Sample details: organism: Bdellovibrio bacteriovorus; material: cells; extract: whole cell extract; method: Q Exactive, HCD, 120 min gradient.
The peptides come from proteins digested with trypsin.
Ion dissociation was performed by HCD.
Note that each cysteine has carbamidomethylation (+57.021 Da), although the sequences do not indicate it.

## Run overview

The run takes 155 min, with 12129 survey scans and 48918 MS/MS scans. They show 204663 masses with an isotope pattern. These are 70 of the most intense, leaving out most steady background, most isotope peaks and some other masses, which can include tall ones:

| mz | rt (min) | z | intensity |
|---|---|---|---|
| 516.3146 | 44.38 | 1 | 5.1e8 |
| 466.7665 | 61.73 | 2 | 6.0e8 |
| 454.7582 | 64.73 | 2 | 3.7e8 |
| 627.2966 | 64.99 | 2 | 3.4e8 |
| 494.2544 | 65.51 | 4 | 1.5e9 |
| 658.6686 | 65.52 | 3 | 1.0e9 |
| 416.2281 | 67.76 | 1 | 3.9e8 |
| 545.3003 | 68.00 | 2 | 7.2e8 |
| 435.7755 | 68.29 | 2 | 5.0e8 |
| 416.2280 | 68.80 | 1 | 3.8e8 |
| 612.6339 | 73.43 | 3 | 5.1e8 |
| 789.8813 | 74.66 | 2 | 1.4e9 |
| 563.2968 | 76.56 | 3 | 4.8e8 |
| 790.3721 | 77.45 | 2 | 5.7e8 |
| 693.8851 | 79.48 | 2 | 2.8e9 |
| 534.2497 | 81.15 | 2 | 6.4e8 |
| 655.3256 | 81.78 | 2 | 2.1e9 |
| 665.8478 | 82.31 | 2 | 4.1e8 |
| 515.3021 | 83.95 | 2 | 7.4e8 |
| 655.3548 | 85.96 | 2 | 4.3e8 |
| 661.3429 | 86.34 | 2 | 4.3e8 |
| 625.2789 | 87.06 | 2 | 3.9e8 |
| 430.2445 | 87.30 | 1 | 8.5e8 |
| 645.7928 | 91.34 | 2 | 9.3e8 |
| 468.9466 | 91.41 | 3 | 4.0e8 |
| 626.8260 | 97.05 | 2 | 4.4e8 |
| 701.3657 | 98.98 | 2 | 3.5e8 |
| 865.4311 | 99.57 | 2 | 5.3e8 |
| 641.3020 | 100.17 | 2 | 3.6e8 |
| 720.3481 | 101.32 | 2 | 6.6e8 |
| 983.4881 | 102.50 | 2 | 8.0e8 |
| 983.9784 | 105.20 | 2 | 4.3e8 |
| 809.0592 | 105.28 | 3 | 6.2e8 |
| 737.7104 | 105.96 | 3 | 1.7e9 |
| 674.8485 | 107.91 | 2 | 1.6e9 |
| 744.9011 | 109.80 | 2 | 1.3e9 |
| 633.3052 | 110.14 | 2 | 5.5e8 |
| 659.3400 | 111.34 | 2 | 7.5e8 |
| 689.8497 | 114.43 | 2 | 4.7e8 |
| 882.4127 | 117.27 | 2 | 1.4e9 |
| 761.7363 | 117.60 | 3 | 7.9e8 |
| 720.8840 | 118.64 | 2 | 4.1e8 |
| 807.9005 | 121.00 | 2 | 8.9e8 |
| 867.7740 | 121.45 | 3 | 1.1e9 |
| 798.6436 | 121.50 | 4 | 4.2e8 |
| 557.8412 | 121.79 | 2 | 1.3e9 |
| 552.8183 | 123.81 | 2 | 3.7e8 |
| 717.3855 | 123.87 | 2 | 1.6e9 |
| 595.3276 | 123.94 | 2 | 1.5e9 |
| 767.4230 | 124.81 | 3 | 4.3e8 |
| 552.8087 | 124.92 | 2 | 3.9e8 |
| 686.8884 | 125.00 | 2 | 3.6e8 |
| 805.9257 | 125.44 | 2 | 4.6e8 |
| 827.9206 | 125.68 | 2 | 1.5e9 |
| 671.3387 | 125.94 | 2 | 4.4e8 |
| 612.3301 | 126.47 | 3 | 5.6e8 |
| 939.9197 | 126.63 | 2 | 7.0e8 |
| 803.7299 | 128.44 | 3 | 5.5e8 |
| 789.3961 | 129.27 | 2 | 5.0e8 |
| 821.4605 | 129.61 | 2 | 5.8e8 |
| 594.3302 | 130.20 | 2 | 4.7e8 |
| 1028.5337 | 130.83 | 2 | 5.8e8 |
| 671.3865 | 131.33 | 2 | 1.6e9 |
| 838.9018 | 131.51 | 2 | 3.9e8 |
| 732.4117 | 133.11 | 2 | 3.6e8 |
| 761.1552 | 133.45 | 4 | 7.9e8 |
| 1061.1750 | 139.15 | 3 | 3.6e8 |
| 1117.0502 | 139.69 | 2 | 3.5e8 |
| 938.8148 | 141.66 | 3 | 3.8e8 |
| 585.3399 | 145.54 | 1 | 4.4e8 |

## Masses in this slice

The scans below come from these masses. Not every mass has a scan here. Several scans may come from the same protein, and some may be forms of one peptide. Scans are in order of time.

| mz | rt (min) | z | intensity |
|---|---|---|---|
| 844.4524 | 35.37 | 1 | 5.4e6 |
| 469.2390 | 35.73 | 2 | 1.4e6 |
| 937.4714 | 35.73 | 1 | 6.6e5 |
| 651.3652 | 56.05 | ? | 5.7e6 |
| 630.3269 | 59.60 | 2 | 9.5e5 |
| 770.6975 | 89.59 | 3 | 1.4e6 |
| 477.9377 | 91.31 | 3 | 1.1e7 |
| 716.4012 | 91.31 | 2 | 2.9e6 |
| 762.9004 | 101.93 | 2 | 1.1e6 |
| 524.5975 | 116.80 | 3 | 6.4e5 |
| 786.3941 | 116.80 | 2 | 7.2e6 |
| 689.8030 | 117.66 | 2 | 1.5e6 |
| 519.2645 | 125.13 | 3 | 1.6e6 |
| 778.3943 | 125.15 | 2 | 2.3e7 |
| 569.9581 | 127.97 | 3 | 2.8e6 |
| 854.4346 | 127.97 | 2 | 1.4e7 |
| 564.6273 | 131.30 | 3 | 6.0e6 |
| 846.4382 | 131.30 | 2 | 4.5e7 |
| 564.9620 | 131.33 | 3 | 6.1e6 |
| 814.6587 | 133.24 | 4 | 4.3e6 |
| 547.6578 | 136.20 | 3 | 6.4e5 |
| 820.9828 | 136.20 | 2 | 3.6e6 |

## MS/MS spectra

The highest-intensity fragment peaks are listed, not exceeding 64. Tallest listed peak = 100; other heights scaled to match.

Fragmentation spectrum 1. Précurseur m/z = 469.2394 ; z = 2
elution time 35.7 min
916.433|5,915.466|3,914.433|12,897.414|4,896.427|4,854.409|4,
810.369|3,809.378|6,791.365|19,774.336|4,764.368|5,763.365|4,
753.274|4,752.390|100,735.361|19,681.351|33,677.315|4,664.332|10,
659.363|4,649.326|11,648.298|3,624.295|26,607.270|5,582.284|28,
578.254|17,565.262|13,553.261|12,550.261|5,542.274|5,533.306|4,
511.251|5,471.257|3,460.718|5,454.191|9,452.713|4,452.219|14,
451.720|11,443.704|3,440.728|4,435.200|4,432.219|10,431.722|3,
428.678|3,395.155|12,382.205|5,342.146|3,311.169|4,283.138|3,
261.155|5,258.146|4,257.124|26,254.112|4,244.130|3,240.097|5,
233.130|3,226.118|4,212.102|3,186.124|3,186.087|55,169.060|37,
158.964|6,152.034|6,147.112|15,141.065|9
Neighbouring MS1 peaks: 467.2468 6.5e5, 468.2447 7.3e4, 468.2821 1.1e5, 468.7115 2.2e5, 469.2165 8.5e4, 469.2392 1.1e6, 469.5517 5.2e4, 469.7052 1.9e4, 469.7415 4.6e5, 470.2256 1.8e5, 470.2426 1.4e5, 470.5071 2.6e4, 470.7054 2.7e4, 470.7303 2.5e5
Peaks accounted for: 147.11 y(1), 261.16 y(2), 511.25 y(4), 582.28 y(5), 681.35 y(6), 752.39 y(7), 440.73 y(8)^2+, 186.09 b(2), 257.12 b(3), 578.25 b(6), 677.32 b(7), 791.37 b(8), 244.13 y(2)-NH3, 565.26 y(5)-NH3, 664.33 y(6)-NH3, 735.36 y(7)-NH3, 431.72 y(8)-H2O^2+, 432.22 y(8)-NH3^2+, 169.06 b(2)-NH3, 240.10 b(3)-NH3, 774.34 b(8)-NH3, 550.26 a(6), 649.33 a(7), 763.37 a(8)
Candidate: GQAVAEVNK plus a sodium ion in place of a proton (+21.982 Da), site not determined
Confidence in the match: probable, 90%

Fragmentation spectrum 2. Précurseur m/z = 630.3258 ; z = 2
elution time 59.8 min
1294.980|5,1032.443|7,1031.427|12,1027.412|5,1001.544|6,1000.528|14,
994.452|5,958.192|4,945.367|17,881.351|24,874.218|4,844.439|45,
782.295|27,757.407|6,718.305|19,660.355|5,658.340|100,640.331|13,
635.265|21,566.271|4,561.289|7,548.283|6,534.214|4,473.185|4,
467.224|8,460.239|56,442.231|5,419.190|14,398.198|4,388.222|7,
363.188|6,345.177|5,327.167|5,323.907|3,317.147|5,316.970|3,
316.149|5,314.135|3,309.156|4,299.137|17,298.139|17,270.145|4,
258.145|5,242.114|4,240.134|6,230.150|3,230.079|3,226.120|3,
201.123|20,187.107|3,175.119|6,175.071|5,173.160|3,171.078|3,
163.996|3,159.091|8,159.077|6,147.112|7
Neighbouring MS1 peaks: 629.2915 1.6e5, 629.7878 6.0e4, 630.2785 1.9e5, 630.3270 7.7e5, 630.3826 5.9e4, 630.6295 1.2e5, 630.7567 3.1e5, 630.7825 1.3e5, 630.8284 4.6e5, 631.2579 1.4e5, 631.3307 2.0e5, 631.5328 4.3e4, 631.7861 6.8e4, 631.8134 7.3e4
Peaks accounted for: 147.11 y(1), 363.19 y(3), 460.24 y(4), 561.29 y(5), 658.34 y(6), 757.41 y(7), 844.44 y(8), 1000.53 y(10), 159.08 b(2), 317.15 b(4), 258.15 y(2)-H2O, 345.18 y(3)-H2O, 442.23 y(4)-H2O, 640.33 y(6)-H2O, 242.11 b(3)-H2O, 299.14 b(4)-H2O, 398.20 b(5)-H2O, 187.11 int(VS), 314.14 int(PSE)
Candidate: ASTGVSVPTPSEK
Confidence in the match: confident, 99%
Likely also present: DSLYM(+15.99)TDEDR, charge 2, m/z 630.76; its peaks: 175.12 y(1), 316.15 b(3), 419.19 y(3), 534.21 y(4), 635.27 y(5), 782.30 y(6)

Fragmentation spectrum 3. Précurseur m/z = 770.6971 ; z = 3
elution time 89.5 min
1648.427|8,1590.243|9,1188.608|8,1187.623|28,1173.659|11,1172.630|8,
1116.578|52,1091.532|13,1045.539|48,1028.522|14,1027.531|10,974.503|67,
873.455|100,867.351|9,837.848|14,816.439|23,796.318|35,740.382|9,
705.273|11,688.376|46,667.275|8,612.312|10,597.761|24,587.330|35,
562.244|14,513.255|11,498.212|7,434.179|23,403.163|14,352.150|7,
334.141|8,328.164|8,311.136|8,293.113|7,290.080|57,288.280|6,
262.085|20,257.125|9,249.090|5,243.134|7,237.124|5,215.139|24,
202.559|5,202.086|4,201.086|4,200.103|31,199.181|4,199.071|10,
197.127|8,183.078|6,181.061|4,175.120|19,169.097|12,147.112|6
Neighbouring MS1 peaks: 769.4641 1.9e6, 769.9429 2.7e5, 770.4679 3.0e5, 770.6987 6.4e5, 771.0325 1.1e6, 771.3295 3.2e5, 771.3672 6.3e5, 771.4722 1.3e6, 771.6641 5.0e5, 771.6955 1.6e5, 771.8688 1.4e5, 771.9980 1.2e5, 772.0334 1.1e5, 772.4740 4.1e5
Peaks accounted for: 175.12 y(1), 587.33 y(5), 688.38 y(6), 816.44 y(7), 873.46 y(8), 974.50 y(9), 1045.54 y(10), 1116.58 y(11), 1187.62 y(12), 290.08 b(2), 403.16 b(3), 667.28 b(5), 796.32 b(6), 867.35 b(7), 1027.53 y(10)-H2O, 1028.52 y(10)-NH3, 262.09 a(2), 183.08 int(EA-H2O), 197.13 int(IT-H2O), 200.10 int(AQ), 201.09 int(EA), 215.14 int(IT), 243.13 int(EI), 257.13 int(QQ), 293.11 int(YE), 328.16 int(AQQ)
Candidate: CEITYEAQQAAATGQTGLQNR
Confidence in the match: confident, 99%

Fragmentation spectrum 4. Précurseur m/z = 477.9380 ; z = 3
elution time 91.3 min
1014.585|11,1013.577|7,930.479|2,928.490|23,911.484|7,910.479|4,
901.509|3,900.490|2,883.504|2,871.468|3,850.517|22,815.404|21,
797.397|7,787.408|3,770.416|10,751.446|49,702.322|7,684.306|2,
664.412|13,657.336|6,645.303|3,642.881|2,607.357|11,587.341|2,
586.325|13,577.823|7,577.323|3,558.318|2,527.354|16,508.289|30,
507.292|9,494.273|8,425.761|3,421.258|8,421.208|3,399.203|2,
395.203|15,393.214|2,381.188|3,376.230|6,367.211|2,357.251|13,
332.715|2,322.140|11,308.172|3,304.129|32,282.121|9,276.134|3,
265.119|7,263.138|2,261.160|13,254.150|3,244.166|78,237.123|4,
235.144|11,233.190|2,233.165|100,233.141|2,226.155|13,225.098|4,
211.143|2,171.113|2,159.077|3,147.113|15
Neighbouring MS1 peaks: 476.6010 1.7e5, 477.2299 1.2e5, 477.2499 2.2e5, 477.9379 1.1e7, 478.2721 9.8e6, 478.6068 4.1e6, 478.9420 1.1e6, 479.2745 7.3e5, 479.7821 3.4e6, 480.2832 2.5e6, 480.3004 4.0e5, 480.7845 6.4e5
Peaks accounted for: 147.11 y(1), 244.17 y(2), 357.25 y(3), 527.35 y(5), 664.41 y(6), 332.72 y(6)^2+, 751.45 y(7), 376.23 y(7)^2+, 850.52 y(8), 425.76 y(8)^2+, 1013.58 y(9), 507.29 y(9)^2+, 586.33 y(11)^2+, 261.16 b(2), 226.16 y(2)-H2O, 577.32 y(11)-H2O^2+, 233.17 a(2), 159.08 int(GT), 171.11 int(LG), 211.14 int(LP), 225.10 int(SH), 235.14 int(YV-CO), 237.12 int(TY-CO), 263.14 int(YV), 265.12 int(TY), 282.12 int(SHG), 304.13 int(GTY-H2O), 308.17 int(HGI), 322.14 int(GTY), 381.19 int(VSHG), 395.20 int(SHGI), 421.21 int(GTYV), 421.26 int(HGIL)
Candidate: FLGTYVSHGILPK
Confidence in the match: confident, 99%

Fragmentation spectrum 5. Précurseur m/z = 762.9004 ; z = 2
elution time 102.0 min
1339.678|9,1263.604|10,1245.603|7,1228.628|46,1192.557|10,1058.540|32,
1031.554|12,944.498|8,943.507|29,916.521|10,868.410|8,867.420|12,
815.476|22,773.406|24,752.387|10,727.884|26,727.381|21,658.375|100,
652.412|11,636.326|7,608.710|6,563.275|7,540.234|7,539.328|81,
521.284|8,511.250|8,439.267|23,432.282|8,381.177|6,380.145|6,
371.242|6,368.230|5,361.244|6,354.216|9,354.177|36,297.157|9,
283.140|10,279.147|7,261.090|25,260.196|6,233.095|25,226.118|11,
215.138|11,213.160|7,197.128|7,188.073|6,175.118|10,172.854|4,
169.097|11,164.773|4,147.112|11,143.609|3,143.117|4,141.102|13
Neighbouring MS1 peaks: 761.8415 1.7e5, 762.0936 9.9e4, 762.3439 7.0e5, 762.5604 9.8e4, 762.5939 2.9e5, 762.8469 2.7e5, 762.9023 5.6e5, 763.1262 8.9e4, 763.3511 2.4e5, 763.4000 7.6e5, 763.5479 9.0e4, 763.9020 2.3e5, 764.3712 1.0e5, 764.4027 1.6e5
Peaks accounted for: 147.11 y(1), 260.20 y(2), 361.24 y(3), 432.28 y(4), 658.38 y(6), 773.41 y(7), 943.51 y(9), 1058.54 y(10), 1228.63 y(12), 727.38 y(14)^2+, 169.10 b(2), 297.16 b(3), 354.18 b(4), 752.39 b(8), 867.42 b(9), 1339.68 y(13)-NH3, 279.15 b(3)-H2O, 141.10 a(2), 197.13 int(TL-H2O), 215.14 int(TL), 226.12 int(PQ), 283.14 int(PQG), 511.25 int(PQGID), 727.88 y(14)^2+ isotope
Candidate: APQGIDGIDPEATLK
Confidence in the match: confident, 99%

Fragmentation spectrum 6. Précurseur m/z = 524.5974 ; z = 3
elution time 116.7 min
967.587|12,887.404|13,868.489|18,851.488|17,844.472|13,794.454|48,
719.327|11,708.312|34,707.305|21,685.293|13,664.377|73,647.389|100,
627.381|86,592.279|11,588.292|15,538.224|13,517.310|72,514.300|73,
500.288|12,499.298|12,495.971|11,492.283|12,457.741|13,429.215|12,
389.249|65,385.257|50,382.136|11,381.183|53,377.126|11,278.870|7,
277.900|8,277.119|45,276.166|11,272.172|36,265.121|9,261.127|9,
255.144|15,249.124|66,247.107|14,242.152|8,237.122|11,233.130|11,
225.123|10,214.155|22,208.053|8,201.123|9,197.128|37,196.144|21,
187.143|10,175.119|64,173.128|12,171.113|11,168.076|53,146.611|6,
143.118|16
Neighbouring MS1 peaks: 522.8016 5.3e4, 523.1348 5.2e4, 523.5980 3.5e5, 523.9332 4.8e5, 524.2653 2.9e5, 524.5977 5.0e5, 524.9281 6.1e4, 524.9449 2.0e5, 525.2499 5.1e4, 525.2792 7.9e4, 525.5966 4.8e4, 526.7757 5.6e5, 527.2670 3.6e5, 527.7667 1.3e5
Peaks accounted for: 175.12 y(1), 272.17 y(2), 385.26 y(3), 514.30 y(4), 627.38 y(5), 277.12 b(2), 255.14 y(2)-NH3, 868.49 y(8)-CH4SO, 457.74 y(8)-H2O^2+, 249.12 a(2)
Candidate: FEYTVGTM(+15.99)IELPR
Confidence in the match: confident, 99%

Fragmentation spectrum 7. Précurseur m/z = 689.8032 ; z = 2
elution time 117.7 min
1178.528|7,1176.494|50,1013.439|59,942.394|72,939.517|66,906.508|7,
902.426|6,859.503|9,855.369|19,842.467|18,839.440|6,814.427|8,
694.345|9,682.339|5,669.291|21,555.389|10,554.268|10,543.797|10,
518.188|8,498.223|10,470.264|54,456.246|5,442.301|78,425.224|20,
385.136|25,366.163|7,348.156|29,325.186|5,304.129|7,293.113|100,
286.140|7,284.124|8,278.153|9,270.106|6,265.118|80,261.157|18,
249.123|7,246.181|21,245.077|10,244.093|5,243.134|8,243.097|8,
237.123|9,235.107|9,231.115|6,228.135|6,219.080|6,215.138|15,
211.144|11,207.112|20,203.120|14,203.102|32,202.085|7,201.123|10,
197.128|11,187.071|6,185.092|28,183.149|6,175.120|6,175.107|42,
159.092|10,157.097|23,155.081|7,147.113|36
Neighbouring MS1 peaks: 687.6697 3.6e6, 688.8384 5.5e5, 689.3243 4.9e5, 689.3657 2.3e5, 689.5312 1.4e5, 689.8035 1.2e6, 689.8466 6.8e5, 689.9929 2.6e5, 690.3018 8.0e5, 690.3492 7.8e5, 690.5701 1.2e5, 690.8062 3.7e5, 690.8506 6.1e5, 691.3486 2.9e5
Peaks accounted for: 147.11 y(1), 278.15 y(2), 425.22 y(3), 554.27 y(4), 669.29 y(5), 855.37 y(6), 942.39 y(7), 1013.44 y(8), 1176.49 y(9), 203.10 b(2), 366.16 b(3), 498.22 y(8)-H2O^2+, 185.09 b(2)-H2O, 348.16 b(3)-H2O, 175.11 a(2), 518.19 int(SWDE), 159.09 imm. W
Candidate: TTYASWDEFMK
Confidence in the match: confident, 99%

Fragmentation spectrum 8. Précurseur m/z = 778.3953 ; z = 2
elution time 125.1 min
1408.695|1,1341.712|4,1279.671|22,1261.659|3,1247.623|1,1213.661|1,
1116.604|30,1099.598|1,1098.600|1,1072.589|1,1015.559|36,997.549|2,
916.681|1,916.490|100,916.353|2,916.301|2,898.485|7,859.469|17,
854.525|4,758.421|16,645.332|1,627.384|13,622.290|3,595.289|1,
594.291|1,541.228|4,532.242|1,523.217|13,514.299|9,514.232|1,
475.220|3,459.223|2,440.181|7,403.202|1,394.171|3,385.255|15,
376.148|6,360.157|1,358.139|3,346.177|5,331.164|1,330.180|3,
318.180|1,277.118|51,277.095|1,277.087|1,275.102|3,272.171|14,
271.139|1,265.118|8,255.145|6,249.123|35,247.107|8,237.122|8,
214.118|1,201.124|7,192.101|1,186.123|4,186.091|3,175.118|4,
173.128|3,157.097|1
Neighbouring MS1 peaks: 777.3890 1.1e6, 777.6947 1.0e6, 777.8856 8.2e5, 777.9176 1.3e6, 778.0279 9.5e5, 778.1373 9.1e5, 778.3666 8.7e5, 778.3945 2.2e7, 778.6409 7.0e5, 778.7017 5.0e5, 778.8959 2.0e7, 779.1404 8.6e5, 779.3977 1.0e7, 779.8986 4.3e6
Relative to scan 6, the neutral mass is about 15.99 Da lighter. Shared peaks include scan 6's b(2), y(1), y(2), y(3), y(4) and y(5).
Peaks accounted for: 175.12 y(1), 272.17 y(2), 385.26 y(3), 514.30 y(4), 627.38 y(5), 758.42 y(6), 859.47 y(7), 916.49 y(8), 1015.56 y(9), 1116.60 y(10), 1279.67 y(11), 277.12 b(2), 440.18 b(3), 541.23 b(4), 255.15 y(2)-NH3, 898.49 y(8)-H2O, 997.55 y(9)-H2O, 1098.60 y(10)-H2O, 1261.66 y(11)-H2O, 523.22 b(4)-H2O, 622.29 b(5)-H2O, 249.12 a(2), 157.10 int(VG), 173.13 int(TV-CO), 201.12 int(TV), 237.12 int(YT-CO), 247.11 int(YT-H2O), 265.12 int(YT), 346.18 int(TMI), 403.20 int(GTMI), 475.22 int(TMIE), 1099.60 y(10)-H2O isotope
Candidate: FEYTVGTMIELPR
Confidence in the match: confident, 99%

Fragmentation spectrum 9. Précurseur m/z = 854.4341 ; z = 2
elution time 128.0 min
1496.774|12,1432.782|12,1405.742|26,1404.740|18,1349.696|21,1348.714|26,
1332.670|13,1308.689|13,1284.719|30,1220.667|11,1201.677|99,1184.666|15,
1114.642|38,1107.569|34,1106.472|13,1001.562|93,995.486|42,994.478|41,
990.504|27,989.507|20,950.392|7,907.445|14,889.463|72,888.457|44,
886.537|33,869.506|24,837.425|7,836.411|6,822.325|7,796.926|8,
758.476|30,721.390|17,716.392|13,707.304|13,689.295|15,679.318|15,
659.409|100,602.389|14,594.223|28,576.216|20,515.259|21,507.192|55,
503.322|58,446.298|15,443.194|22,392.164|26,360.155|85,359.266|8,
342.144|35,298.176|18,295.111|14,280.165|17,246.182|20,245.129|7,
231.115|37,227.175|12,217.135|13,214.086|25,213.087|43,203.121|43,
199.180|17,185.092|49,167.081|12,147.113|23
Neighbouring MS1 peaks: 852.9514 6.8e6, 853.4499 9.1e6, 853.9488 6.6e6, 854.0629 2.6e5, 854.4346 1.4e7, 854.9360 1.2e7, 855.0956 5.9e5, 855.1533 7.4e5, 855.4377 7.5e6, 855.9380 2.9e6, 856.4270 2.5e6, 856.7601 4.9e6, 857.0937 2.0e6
Peaks accounted for: 147.11 y(1), 246.18 y(2), 359.27 y(3), 446.30 y(4), 503.32 y(5), 602.39 y(6), 659.41 y(7), 758.48 y(8), 886.54 y(9), 1001.56 y(10), 1114.64 y(11), 1201.68 y(12), 1348.71 y(13), 796.93 y(15)^2+, 213.09 b(2), 360.16 b(3), 507.19 b(4), 594.22 b(5), 707.30 b(6), 822.33 b(7), 950.39 b(8), 1106.47 b(10), 869.51 y(9)-NH3, 1184.67 y(12)-NH3, 1284.72 y(13)-CH4SO, 342.14 b(3)-H2O, 443.19 b(4)-CH4SO, 576.22 b(5)-H2O, 689.30 b(6)-H2O, 185.09 a(2), 217.14 int(PF-CO), 245.13 int(PF), 295.11 int(FM(+15.99)), 392.16 int(PFM(+15.99))
Candidate: DPFM(+15.99)SIDQVGVGSLVK
Confidence in the match: confident, 99%

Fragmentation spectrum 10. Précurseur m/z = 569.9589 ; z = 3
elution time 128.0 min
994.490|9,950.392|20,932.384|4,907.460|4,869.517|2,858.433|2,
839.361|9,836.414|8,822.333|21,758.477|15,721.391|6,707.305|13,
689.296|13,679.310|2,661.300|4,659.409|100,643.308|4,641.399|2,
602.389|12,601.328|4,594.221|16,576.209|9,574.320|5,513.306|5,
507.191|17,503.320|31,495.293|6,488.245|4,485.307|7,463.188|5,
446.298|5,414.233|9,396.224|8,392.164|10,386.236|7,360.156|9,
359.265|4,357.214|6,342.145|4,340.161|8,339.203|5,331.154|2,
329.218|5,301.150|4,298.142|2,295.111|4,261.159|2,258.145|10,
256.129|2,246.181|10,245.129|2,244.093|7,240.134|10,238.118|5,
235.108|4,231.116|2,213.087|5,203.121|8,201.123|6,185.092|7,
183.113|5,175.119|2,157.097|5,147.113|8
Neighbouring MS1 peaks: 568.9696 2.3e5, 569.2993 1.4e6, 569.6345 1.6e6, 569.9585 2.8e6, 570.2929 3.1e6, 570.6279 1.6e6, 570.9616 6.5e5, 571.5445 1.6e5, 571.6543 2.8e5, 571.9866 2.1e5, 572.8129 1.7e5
Same neutral mass as scan 9, in a different charge state and at about the same time. Recurring here: scan 9's y(1), y(2), y(3), y(4), y(5), y(6), y(7) and y(8).
Peaks accounted for: 147.11 y(1), 246.18 y(2), 359.27 y(3), 446.30 y(4), 503.32 y(5), 602.39 y(6), 659.41 y(7), 758.48 y(8), 213.09 b(2), 360.16 b(3), 507.19 b(4), 594.22 b(5), 707.31 b(6), 822.33 b(7), 950.39 b(8), 485.31 y(5)-H2O, 641.40 y(7)-H2O, 342.15 b(3)-H2O, 576.21 b(5)-H2O, 643.31 b(6)-CH4SO, 689.30 b(6)-H2O, 932.38 b(8)-H2O, 185.09 a(2), 679.31 a(6), 157.10 int(VG), 183.11 int(SI-H2O), 201.12 int(SI), 240.13 int(GSL-H2O), 244.09 int(DQ), 245.13 int(PF), 258.15 int(GSL), 295.11 int(FM(+15.99)), 301.15 int(GVGS), 357.21 int(VGSL), 392.16 int(PFM(+15.99)), 463.19 int(M(+15.99)SID)
Candidate: DPFM(+15.99)SIDQVGVGSLVK
Confidence in the match: confident, 99%

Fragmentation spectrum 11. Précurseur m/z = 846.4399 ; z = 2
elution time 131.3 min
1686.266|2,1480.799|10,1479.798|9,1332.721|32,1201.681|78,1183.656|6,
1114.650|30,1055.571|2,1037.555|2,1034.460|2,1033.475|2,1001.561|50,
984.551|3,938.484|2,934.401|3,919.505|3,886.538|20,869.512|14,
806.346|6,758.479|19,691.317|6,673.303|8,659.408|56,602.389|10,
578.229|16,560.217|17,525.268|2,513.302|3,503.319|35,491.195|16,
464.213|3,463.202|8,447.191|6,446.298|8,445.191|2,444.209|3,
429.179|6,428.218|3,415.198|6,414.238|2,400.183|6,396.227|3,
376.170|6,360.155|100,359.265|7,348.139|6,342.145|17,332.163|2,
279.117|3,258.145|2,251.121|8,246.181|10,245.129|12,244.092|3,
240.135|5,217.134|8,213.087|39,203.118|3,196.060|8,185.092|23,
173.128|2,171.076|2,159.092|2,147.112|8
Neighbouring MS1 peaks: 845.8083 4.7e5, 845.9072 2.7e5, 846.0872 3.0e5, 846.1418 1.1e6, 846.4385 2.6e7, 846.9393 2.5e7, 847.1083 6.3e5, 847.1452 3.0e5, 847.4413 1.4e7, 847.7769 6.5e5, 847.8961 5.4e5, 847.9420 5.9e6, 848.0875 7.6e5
Relative to scan 9, this peptide measures about 15.99 Da lighter. Shared peaks include scan 9's y(5), y(6), y(7), y(8), y(9), y(10), y(11) and y(12). Shifted by that mass: scan 9's b(4) to 491.20, b(5) to 578.23, b(6) to 691.32, b(7) to 806.35, b(8) to 934.40.
Peaks accounted for: 147.11 y(1), 246.18 y(2), 359.27 y(3), 446.30 y(4), 503.32 y(5), 602.39 y(6), 659.41 y(7), 758.48 y(8), 886.54 y(9), 1001.56 y(10), 1114.65 y(11), 1201.68 y(12), 1332.72 y(13), 1479.80 y(14), 213.09 b(2), 360.16 b(3), 491.20 b(4), 578.23 b(5), 691.32 b(6), 806.35 b(7), 934.40 b(8), 1033.48 b(9), 869.51 y(9)-NH3, 984.55 y(10)-NH3, 1183.66 y(12)-H2O, 342.15 b(3)-H2O, 560.22 b(5)-H2O, 673.30 b(6)-H2O, 185.09 a(2), 332.16 a(3), 463.20 a(4), 217.13 int(PF-CO), 240.14 int(GSL-H2O), 244.09 int(DQ), 245.13 int(PF), 251.12 int(FM-CO), 258.15 int(GSL), 279.12 int(FM), 376.17 int(PFM), 400.18 int(DQVG), 444.21 int(SIDQ), 447.19 int(MSID), 1480.80 y(14) isotope
Candidate: DPFMSIDQVGVGSLVK
Confidence in the match: confident, 99%

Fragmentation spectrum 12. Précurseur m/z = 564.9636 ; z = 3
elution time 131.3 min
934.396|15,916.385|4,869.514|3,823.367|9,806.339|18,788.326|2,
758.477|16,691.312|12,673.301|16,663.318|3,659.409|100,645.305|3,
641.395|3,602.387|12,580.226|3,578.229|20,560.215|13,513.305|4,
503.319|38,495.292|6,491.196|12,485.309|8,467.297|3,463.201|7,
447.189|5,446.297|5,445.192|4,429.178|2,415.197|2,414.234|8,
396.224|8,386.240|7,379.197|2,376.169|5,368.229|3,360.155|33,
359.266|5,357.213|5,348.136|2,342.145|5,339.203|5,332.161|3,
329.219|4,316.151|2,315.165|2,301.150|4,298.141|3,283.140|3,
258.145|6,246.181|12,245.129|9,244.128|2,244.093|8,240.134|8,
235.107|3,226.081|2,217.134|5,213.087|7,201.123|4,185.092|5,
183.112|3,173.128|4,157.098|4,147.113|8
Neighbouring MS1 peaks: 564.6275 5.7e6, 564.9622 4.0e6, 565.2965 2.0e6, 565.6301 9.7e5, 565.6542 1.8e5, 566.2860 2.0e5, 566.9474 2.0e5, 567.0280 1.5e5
Peaks accounted for: 147.11 y(1), 246.18 y(2), 359.27 y(3), 446.30 y(4), 503.32 y(5), 602.39 y(6), 659.41 y(7), 758.48 y(8), 213.09 b(2), 360.16 b(3), 491.20 b(4), 578.23 b(5), 691.31 b(6), 806.34 b(7), 934.40 b(8), 485.31 y(5)-H2O, 641.40 y(7)-H2O, 869.51 y(9)-NH3, 342.15 b(3)-H2O, 560.22 b(5)-H2O, 673.30 b(6)-H2O, 788.33 b(7)-H2O, 916.39 b(8)-H2O, 185.09 a(2), 332.16 a(3), 463.20 a(4), 663.32 a(6), 157.10 int(VG), 173.13 int(SI-CO), 183.11 int(SI-H2O), 201.12 int(SI), 217.13 int(PF-CO), 240.13 int(GSL-H2O), 244.09 int(DQ), 244.13 int(VGS), 245.13 int(PF), 258.15 int(GSL), 298.14 int(SID-H2O), 301.15 int(GVGS), 316.15 int(SID), 357.21 int(VGSL), 376.17 int(PFM), 447.19 int(MSID)
Candidate: DPFMSIDQVGVGSLVK isolated at M+1
Confidence in the match: confident, 99%

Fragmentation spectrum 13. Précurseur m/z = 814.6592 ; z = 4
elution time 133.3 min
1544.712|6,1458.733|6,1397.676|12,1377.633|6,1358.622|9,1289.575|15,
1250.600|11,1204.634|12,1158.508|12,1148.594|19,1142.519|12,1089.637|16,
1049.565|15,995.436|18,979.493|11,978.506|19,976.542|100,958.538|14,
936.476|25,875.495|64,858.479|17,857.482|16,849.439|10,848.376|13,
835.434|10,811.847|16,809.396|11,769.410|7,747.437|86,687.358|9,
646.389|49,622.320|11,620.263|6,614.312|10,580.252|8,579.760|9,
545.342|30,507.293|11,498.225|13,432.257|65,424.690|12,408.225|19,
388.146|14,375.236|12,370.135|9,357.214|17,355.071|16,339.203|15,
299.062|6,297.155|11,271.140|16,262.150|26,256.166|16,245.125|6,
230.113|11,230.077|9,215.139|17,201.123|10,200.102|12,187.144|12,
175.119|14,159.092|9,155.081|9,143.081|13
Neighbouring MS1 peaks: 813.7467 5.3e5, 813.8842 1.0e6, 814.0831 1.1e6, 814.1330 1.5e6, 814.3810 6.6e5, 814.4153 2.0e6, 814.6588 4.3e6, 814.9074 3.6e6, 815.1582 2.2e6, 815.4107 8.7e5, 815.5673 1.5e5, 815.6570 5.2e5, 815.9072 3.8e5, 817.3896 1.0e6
Peaks accounted for: 175.12 y(1), 262.15 y(2), 375.24 y(3), 432.26 y(4), 545.34 y(5), 646.39 y(6), 747.44 y(7), 875.50 y(8), 976.54 y(9), 1089.64 y(10), 143.08 b(2), 256.17 b(3), 357.21 b(4), 614.31 b(7), 1250.60 b(13), 1397.68 b(14), 245.13 y(2)-NH3, 857.48 y(8)-H2O, 958.54 y(9)-H2O, 339.20 b(4)-H2O, 187.14 int(IT-CO), 201.12 int(LS), 215.14 int(IT), 230.08 int(ND), 230.11 int(TQ), 388.15 int(GTND), 858.48 y(8)-H2O isotope
Candidate: AAITADAIAEHADFFSFGTNDLTQTTLGLSR isolated at M+1
Confidence in the match: confident, 98%

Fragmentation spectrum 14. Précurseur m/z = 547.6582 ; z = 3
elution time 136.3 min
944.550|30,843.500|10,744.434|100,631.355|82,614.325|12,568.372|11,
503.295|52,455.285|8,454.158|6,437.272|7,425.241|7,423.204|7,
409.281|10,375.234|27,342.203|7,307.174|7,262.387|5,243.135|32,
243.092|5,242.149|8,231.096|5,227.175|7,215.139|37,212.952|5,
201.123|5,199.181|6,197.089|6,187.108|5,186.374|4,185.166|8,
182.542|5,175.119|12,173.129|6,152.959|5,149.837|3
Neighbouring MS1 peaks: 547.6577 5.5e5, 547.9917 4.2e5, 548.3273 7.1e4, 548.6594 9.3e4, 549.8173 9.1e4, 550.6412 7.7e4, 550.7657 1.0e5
Peaks accounted for: 175.12 y(1), 375.23 y(3), 503.30 y(4), 631.36 y(5), 744.43 y(6), 843.50 y(7), 944.55 y(8), 243.14 b(2), 342.20 b(3), 455.29 b(4), 568.37 b(5), 614.33 y(5)-NH3, 307.17 y(5)-H2O^2+, 437.27 b(4)-H2O, 215.14 a(2), 173.13 int(TV-CO), 199.18 int(IL-CO), 201.12 int(TV), 227.18 int(IL), 231.10 int(ET), 242.15 int(LQ)
Candidate: ELVILETVLQQSIR
Confidence in the match: confident, 99%

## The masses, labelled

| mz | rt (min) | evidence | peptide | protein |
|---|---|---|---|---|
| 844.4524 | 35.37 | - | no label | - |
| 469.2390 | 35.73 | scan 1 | GQAVAEVNK, carrying a sodium ion in place of a proton (+21.982 Da) at an undetermined site | ppdK |
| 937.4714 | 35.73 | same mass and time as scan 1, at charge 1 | GQAVAEVNK plus a sodium ion in place of a proton (+21.982 Da), site not determined | ppdK |
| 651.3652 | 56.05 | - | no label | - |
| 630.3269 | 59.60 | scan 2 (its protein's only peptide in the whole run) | ASTGVSVPTPSEK | Uncharacterized protein (Q6MRP8) (rests on one peptide) |
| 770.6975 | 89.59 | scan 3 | CEITYEAQQAAATGQTGLQNR | RNA methyltransferase, TrmH family, group 1 (Q6MHK3) |
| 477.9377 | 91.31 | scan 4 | FLGTYVSHGILPK | ppdK |
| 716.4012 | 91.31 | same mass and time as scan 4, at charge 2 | FLGTYVSHGILPK | ppdK |
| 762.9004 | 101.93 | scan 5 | APQGIDGIDPEATLK | RNA methyltransferase, TrmH family, group 1 (Q6MHK3) |
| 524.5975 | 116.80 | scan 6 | FEYTVGTM(+15.99)IELPR | ppdK |
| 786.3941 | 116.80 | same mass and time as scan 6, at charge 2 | FEYTVGTM(+15.99)IELPR | ppdK |
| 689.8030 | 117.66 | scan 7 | TTYASWDEFMK | RNA methyltransferase, TrmH family, group 1 (Q6MHK3) |
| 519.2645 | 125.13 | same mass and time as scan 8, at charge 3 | FEYTVGTMIELPR | ppdK |
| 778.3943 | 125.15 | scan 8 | FEYTVGTMIELPR | ppdK |
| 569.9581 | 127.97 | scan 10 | DPFM(+15.99)SIDQVGVGSLVK | ppdK |
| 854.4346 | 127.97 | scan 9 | DPFM(+15.99)SIDQVGVGSLVK | ppdK |
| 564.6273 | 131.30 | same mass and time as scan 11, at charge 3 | DPFMSIDQVGVGSLVK | ppdK |
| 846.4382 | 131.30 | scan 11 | DPFMSIDQVGVGSLVK | ppdK |
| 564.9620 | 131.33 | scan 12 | DPFMSIDQVGVGSLVK isolated at M+1 | ppdK |
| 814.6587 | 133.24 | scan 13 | AAITADAIAEHADFFSFGTNDLTQTTLGLSR isolated at M+1 | ppdK |
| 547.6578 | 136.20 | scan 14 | ELVILETVLQQSIR | RNA methyltransferase, TrmH family, group 1 (Q6MHK3) |
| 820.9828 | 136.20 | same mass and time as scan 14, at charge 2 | ELVILETVLQQSIR | RNA methyltransferase, TrmH family, group 1 (Q6MHK3) |

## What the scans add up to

- Scans 1, 4, 6, 8, 9, 10, 11, 12 and 13: 5 peptides of Pyruvate, phosphate dikinase (ppdK, Q6MNT6). These scans cover residues 745-753, 762-805 and 811-839 of its 903 residues.
- Scans 3, 5, 7 and 14: 4 peptides of RNA methyltransferase, TrmH family, group 1 (Bd3538, Q6MHK3). These scans cover residues 42-73, 186-200 and 235-248 of its 261 residues.